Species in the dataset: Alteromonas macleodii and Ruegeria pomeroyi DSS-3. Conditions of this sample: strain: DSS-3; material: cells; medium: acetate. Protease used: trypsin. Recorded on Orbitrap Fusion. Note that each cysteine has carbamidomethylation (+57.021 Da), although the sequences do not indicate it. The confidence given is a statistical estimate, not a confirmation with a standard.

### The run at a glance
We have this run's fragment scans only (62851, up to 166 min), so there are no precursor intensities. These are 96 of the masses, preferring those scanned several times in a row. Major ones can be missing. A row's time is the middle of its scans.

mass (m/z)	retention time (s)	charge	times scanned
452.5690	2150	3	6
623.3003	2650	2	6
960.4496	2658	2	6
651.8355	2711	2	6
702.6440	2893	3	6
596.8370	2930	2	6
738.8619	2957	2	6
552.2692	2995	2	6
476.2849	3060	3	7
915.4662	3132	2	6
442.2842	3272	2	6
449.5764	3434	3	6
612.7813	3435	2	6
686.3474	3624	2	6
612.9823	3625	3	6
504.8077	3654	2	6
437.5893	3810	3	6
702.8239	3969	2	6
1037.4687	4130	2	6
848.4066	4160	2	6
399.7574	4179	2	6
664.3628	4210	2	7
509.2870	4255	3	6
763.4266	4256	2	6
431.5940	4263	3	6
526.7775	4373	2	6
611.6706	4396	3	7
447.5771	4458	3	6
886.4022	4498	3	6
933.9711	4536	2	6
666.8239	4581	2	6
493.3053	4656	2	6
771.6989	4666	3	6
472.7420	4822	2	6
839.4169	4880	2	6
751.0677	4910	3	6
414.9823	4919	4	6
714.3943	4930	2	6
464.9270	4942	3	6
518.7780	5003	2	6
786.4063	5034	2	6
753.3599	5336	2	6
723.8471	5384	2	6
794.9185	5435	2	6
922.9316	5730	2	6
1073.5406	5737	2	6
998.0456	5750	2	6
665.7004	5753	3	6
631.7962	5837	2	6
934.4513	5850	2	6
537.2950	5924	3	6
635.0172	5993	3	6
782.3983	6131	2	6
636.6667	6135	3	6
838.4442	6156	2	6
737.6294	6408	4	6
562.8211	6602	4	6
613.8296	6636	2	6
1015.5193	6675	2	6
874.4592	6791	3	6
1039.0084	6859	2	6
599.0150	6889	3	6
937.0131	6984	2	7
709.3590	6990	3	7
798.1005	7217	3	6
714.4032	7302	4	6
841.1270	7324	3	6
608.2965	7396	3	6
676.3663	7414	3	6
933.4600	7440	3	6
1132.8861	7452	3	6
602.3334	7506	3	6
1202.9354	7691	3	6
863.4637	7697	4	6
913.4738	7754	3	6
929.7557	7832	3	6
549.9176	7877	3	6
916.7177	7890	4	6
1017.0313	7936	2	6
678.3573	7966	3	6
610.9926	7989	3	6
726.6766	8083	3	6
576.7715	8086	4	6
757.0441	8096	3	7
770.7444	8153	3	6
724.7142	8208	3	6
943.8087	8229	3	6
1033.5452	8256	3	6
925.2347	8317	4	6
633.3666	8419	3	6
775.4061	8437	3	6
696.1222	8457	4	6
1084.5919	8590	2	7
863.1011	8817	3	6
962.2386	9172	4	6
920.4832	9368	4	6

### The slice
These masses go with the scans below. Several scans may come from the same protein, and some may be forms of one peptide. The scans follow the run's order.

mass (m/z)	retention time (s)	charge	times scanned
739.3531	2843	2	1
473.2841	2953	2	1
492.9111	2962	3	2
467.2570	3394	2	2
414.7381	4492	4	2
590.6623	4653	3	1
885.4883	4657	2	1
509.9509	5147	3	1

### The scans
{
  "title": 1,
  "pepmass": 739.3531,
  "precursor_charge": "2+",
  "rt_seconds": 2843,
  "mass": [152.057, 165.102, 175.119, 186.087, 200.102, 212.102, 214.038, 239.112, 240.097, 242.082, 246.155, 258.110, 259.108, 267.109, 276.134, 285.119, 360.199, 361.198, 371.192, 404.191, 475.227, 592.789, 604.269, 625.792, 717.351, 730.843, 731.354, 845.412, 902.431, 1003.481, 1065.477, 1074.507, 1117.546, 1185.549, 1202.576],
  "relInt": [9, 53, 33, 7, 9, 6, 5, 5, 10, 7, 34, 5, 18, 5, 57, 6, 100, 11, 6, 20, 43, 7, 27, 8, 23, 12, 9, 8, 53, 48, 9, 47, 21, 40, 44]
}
Peak annotations:
175.119: y1
246.155: y2
360.199: y3
604.269: y5
717.351: y6
845.412: y7
902.431: y8
1074.507: y10
1202.576: y11
276.134: b2
404.191: b3
475.227: b4
1003.481: b9
1185.549: y11-NH3
592.789: y11-H2O^2+
259.108: b2-NH3
730.843: precursor-NH3^2+
186.087: GQ internal
200.102: QA internal
371.192: QLE internal
Match: FQQATGQLEN(+0.98)NAR
ID confidence: 85%
Alternatives: FQQATGQLENN(+0.98)AR [10%]
The peaks do not settle the modification site.
Source protein: Large ribosomal subunit protein uL29 (rpmC, Q5LW50)

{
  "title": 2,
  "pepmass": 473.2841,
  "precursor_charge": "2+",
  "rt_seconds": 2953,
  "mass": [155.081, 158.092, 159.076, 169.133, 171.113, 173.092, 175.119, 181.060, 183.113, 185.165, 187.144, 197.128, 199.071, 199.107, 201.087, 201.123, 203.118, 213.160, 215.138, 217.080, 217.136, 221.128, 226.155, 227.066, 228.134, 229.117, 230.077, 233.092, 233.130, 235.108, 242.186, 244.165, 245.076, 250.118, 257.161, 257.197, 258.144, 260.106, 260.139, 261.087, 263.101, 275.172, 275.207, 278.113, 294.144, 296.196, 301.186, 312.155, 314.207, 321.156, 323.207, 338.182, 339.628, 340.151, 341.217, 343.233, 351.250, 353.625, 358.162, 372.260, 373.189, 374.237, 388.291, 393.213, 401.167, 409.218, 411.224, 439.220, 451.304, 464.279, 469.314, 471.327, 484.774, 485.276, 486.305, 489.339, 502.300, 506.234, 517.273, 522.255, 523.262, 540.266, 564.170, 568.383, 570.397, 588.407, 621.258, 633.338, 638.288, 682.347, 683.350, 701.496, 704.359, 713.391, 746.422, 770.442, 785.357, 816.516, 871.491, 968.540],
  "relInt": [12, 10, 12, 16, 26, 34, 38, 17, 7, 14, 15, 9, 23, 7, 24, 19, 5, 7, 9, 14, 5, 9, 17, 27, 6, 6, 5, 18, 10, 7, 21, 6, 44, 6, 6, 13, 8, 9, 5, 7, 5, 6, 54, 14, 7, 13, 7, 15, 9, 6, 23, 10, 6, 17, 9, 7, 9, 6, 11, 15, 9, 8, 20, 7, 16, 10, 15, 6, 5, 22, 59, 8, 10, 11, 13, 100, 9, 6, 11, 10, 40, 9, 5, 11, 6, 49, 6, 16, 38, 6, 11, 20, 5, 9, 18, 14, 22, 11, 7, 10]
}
Peak annotations:
275.207: y2
388.291: y3
489.339: y4
588.407: y5
701.496: y6
351.250: y6^2+
816.516: y7
245.076: b2
358.162: b3
257.197: y2-H2O
471.327: y4-H2O
570.397: y5-H2O
227.066: b2-H2O
340.151: b3-H2O
439.220: b4-H2O
540.266: b5-H2O
217.080: a2
464.279: precursor-H2O^2+
296.196: LVT-H2O internal
314.207: LVT internal
343.233: TLK internal
Match: EDLVTLKK
ID confidence: 99%
Source protein: Large ribosomal subunit protein uL29 (rpmC, Q5LW50)
Probably co-isolated: GTFDNAYR, 2+, precursor 472.22. Ions: b2 159.076, y1 175.119, y2 338.182, y3 409.218, y4 523.262, y5 638.288, y6 785.357

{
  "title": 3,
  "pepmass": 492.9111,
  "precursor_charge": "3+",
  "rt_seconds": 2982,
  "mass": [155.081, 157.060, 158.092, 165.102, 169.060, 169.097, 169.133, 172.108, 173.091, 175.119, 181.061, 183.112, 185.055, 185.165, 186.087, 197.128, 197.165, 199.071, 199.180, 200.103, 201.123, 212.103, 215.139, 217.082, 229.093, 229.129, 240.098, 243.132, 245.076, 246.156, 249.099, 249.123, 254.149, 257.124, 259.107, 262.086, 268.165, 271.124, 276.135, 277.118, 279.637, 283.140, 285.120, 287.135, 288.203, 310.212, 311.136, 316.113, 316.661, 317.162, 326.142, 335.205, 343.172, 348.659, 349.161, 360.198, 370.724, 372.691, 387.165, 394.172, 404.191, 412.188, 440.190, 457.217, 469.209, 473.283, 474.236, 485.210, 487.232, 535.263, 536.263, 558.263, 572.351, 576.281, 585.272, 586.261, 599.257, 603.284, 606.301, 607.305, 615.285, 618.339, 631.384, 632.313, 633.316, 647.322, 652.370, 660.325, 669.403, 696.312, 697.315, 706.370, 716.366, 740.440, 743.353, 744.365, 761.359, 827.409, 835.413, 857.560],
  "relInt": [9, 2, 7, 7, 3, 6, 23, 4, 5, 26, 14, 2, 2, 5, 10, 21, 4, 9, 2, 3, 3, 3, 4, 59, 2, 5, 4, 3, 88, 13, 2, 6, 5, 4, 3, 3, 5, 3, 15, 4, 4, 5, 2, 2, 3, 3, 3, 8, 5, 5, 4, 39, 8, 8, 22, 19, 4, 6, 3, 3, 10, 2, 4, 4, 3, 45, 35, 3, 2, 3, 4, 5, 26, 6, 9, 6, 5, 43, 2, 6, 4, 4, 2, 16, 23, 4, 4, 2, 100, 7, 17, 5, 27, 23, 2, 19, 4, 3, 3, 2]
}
Against scan 1, this peptide measures about 0.98 Da lighter. The peaks in common include scan 1's b2, b3, y1, y2 and y3. Shifted by that mass: that scan's y5 to 603.284, y6 to 716.366.
Peak annotations:
175.119: y1
246.156: y2
360.198: y3
474.236: y4
603.284: y5
716.366: y6
276.135: b2
404.191: b3
576.281: b5
761.359: b7
158.092: y1-NH3
229.129: y2-NH3
343.172: y3-NH3
585.272: y5-H2O
586.261: y5-NH3
827.409: y7-NH3
259.107: b2-NH3
387.165: b3-NH3
457.217: b4-H2O
558.263: b5-H2O
615.285: b6-H2O
743.353: b7-H2O
487.232: precursor-NH3^3+
287.135: TGQ internal
Match: FQQATGQLENNAR
ID confidence: 99%
Source protein: Large ribosomal subunit protein uL29 (rpmC, Q5LW50)

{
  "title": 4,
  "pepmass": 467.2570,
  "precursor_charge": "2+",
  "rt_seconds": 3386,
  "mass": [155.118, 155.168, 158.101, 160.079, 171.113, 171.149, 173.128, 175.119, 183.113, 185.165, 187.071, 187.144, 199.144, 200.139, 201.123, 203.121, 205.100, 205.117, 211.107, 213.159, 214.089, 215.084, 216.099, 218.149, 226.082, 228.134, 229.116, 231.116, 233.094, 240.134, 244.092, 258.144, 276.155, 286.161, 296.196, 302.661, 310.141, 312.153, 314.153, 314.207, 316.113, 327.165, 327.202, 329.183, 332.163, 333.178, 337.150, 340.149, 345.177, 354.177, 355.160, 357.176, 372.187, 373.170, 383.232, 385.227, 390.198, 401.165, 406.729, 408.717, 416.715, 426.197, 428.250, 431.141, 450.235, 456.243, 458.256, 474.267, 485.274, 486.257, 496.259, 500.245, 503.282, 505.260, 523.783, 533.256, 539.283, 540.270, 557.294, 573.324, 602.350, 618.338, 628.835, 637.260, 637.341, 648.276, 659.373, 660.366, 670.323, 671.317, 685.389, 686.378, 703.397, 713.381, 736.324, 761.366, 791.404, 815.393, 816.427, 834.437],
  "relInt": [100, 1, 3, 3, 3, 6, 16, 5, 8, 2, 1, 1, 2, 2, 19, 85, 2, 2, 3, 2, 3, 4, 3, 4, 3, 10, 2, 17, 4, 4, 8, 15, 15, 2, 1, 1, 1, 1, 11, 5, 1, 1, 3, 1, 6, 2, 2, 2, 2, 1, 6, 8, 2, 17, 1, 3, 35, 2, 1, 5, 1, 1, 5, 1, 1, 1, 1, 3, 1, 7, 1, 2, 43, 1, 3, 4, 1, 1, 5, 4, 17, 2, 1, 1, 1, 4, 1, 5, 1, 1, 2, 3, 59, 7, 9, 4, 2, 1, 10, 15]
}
Peak annotations:
276.155: y2
390.198: y3
503.282: y4
602.350: y5
703.397: y6
834.437: y7
231.116: b2
332.163: b3
258.144: y2-H2O
372.187: y3-H2O
373.170: y3-NH3
485.274: y4-H2O
486.257: y4-NH3
685.389: y6-H2O
816.427: y7-H2O
408.717: y7-H2O^2+
314.153: b3-H2O
203.121: a2
173.128: TV-CO internal
183.113: TV-H2O internal
185.165: VL-CO internal
200.139: LN-CO internal
201.123: TV internal
205.100: MT-CO internal
213.159: VL internal
215.084: MT-H2O internal
216.099: NE-CO internal
226.082: NE-H2O internal
228.134: LN internal
233.094: MT internal
244.092: NE internal
296.196: TVL-H2O internal
314.207: TVL internal
327.202: VLN internal
357.176: LNE internal
428.250: TVLN internal
456.243: VLNE internal
Match: VMTVLNEK
ID confidence: 99%
Source protein: Large ribosomal subunit protein uL29 (rpmC, Q5LW50)

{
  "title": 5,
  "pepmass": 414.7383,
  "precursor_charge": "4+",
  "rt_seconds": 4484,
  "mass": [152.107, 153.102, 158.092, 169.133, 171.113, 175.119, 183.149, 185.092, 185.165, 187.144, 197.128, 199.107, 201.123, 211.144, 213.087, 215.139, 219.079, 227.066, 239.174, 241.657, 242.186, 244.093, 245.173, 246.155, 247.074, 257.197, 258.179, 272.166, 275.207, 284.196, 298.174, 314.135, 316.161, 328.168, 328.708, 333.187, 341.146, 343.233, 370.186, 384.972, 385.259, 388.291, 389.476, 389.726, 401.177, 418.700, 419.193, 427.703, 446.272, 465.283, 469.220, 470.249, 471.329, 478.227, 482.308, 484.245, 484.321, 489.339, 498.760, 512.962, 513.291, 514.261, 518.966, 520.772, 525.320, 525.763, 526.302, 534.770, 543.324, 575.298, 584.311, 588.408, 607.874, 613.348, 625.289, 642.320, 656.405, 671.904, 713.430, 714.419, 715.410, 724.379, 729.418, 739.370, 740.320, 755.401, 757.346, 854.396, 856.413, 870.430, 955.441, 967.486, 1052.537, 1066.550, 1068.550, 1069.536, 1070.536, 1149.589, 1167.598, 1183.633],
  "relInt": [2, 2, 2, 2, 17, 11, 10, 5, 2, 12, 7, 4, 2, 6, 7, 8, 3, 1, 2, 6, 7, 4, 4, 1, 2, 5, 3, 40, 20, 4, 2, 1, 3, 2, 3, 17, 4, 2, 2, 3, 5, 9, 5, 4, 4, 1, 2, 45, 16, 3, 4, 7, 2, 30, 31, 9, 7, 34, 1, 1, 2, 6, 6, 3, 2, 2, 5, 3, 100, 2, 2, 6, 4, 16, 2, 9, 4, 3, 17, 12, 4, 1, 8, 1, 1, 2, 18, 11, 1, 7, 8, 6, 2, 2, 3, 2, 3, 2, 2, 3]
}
Against scan 2, this peptide measures about 710.37 Da heavier. The peaks in common include that scan's y2, y3, y4 and y5. Shifted by that mass: scan 2's b2 to 955.441 (b8 here).
Peak annotations:
275.207: y2
388.291: y3
489.339: y4
245.173: y4^2+
588.408: y5
607.874: y10^2+
671.904: y11^2+
729.418: y12^2+
518.966: y13^3+
389.476: y13^4+
199.107: b2
314.135: b3
955.441: b8
478.227: b8^2+
534.770: b9^2+
1167.598: b10
257.197: y2-H2O
258.179: y2-NH3
471.329: y4-H2O
469.220: b8-H2O^2+
525.763: b9-H2O^2+
1149.589: b10-H2O
575.298: b10-H2O^2+
171.113: a2
341.146: PDQ internal
343.233: TLK internal
401.177: RED internal
514.261: LRED internal
739.370: PDQLRE internal
389.726: y13^4+ isotope
Match: TPDQLREDLVTLKK
ID confidence: 99%
Source protein: Large ribosomal subunit protein uL29 (rpmC, Q5LW50)
Probably co-isolated: LGLPLSAR, 2+, precursor 413.76. Ions: y1 175.119, y2 246.155, b3 284.196, y3 333.187, y4 446.272, y5 543.324, y6 656.405, y7 713.430

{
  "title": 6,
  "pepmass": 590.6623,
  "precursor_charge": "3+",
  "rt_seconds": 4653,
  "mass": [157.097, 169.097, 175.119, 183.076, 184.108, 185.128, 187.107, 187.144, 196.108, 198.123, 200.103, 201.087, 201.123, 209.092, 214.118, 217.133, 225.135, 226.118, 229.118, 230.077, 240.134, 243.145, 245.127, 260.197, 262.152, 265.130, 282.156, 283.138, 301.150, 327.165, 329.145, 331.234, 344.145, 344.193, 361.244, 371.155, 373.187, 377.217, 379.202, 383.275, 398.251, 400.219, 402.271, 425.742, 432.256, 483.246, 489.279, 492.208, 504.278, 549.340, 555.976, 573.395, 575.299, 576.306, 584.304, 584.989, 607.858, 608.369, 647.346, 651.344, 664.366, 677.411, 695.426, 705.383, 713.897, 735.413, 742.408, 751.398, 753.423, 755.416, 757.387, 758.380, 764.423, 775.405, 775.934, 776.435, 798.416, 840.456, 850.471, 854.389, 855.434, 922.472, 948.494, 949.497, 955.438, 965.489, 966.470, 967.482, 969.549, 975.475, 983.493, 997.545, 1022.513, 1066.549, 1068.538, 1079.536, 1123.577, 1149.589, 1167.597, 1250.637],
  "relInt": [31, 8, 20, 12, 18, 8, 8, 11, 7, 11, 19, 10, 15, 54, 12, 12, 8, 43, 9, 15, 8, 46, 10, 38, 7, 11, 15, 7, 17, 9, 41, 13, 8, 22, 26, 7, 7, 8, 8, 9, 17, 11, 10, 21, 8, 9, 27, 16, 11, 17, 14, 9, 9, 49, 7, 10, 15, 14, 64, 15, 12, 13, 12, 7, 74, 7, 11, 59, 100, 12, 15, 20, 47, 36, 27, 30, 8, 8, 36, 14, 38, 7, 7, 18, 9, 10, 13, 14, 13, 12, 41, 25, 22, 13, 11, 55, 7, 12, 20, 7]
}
Peak annotations:
260.197: y2
361.244: y3
573.395: y5
607.858: y10^2+
713.897: y12^2+
764.423: y13^2+
243.145: b2
344.193: b3
755.416: y13-H2O^2+
225.135: b2-H2O
226.118: b2-NH3
327.165: b3-NH3
584.989: precursor-NH3^3+
Match: NKTPDQLREDLVTLK
ID confidence: 90%
Source protein: Large ribosomal subunit protein uL29 (rpmC, Q5LW50)
Probably co-isolated: VGGDVSDFAAIK, 2+, precursor 589.81. Ions: b2 157.097, b3 214.118, b4 329.145, y3 331.234, y4 402.271, y5 549.340, y6 664.366, y7 751.398, y8 850.471, y9 965.489, y10 1022.513, y11 1079.536

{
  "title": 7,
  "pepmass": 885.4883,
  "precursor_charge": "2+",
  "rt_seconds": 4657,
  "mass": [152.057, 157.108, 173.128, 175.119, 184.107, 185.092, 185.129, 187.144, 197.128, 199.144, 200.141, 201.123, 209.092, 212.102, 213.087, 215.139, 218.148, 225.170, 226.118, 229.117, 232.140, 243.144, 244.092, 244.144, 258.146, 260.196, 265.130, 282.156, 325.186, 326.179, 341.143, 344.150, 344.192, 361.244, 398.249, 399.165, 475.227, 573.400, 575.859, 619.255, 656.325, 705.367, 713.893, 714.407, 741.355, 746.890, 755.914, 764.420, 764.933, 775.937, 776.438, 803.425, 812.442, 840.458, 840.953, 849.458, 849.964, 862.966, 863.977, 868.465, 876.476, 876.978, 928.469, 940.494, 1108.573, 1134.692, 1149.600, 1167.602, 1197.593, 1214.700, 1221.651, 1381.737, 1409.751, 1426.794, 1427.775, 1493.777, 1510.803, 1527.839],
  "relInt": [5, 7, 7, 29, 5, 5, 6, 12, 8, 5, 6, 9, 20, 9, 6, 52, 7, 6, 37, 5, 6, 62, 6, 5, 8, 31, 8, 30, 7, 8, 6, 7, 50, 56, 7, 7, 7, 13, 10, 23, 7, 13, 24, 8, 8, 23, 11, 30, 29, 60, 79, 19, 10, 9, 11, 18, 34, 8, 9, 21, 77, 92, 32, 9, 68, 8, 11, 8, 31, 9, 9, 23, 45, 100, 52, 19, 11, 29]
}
The same neutral mass as scan 6, in a different charge state and at about the same time. Recurring here: that scan's b2, b3, y2, y3, y5, y12^2+ and y13^2+.
Peak annotations:
260.196: y2
361.244: y3
573.400: y5
1214.700: y10
1426.794: y12
713.893: y12^2+
1527.839: y13
764.420: y13^2+
243.144: b2
344.192: b3
1197.593: b10
1409.751: b12
705.367: b12^2+
1510.803: b13
812.442: b14^2+
755.914: y13-NH3^2+
226.118: b2-NH3
326.179: b3-H2O
1493.777: b13-NH3
746.890: b13-H2O^2+
803.425: b14-H2O^2+
1381.737: a12
876.476: precursor-H2O^2+
876.978: precursor-NH3^2+
173.128: VT-CO internal
185.092: PD-CO internal
187.144: TL-CO internal
197.128: TL-H2O internal
201.123: VT internal
213.087: PD internal
215.139: TL internal
229.117: DL internal
244.092: DQ internal
341.143: PDQ internal
398.249: QLR internal
Match: NKTPDQLREDLVTLK
ID confidence: 99%
Source protein: Large ribosomal subunit protein uL29 (rpmC, Q5LW50)

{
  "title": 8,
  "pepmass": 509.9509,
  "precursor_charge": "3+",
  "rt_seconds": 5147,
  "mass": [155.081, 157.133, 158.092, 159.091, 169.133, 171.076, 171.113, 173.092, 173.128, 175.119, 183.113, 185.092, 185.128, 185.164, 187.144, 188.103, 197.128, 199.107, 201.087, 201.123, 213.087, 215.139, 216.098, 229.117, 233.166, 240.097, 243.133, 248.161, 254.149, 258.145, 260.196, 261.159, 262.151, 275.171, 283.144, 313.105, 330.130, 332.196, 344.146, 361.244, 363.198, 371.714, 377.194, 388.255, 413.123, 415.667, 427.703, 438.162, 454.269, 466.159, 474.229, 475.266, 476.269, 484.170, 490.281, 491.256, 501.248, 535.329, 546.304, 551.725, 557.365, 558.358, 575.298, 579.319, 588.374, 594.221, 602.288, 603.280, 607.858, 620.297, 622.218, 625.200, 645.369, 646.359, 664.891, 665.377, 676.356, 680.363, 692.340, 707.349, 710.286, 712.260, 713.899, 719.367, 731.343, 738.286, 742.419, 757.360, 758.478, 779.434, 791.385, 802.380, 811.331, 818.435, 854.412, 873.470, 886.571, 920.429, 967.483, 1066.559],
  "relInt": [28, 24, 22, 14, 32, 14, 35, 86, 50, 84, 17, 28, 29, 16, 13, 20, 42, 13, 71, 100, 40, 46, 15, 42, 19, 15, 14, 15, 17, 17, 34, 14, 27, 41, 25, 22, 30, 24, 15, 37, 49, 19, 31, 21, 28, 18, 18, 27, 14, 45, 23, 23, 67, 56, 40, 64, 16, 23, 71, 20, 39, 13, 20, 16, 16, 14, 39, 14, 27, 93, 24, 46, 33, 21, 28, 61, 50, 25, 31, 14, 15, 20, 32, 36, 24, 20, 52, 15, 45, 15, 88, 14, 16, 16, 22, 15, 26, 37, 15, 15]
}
Against scan 5, this peptide measures about 128.09 Da lighter. Shared peaks include scan 5's b2. Shifted by that mass, divided by the ion's charge: scan 5's y3 to 260.196 (y2 here), y4 to 361.244 (y3 here), y11^2+ to 607.858 (y10^2+ here), y12^2+ to 665.377 (y11^2+ here), y13^3+ to 476.269 (y12^3+ here).
Peak annotations:
260.196: y2
361.244: y3
607.858: y10^2+
665.377: y11^2+
713.899: y12^2+
476.269: y12^3+
199.107: b2
575.298: b10-H2O^2+
171.113: a2
Match: TPDQLREDLVTLK
ID confidence: 90%
Source protein: Large ribosomal subunit protein uL29 (rpmC, Q5LW50)
Probably co-isolated: CDHPDIEQFIGAK, 3+, precursor 510.57. Ions: y3 275.171, y4 388.255, b3 413.123, b5 625.200, b6 738.286

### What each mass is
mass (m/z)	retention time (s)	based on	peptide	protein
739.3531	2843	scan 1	FQQATGQLEN(+0.98)NAR (site uncertain)	rpmC
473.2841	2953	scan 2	EDLVTLKK	rpmC
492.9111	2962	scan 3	FQQATGQLENNAR	rpmC
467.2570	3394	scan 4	VMTVLNEK	rpmC
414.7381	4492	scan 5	TPDQLREDLVTLKK	rpmC
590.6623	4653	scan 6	NKTPDQLREDLVTLK	rpmC
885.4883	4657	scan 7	NKTPDQLREDLVTLK	rpmC
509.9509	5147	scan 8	TPDQLREDLVTLK	rpmC

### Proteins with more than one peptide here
- Scans 1, 2, 3, 4, 5, 6, 7 and 8: 6 peptides of Large ribosomal subunit protein uL29 (rpmC, Q5LW50). These scans cover residues 8-23, 30-42 and 53-60 of its 66 residues.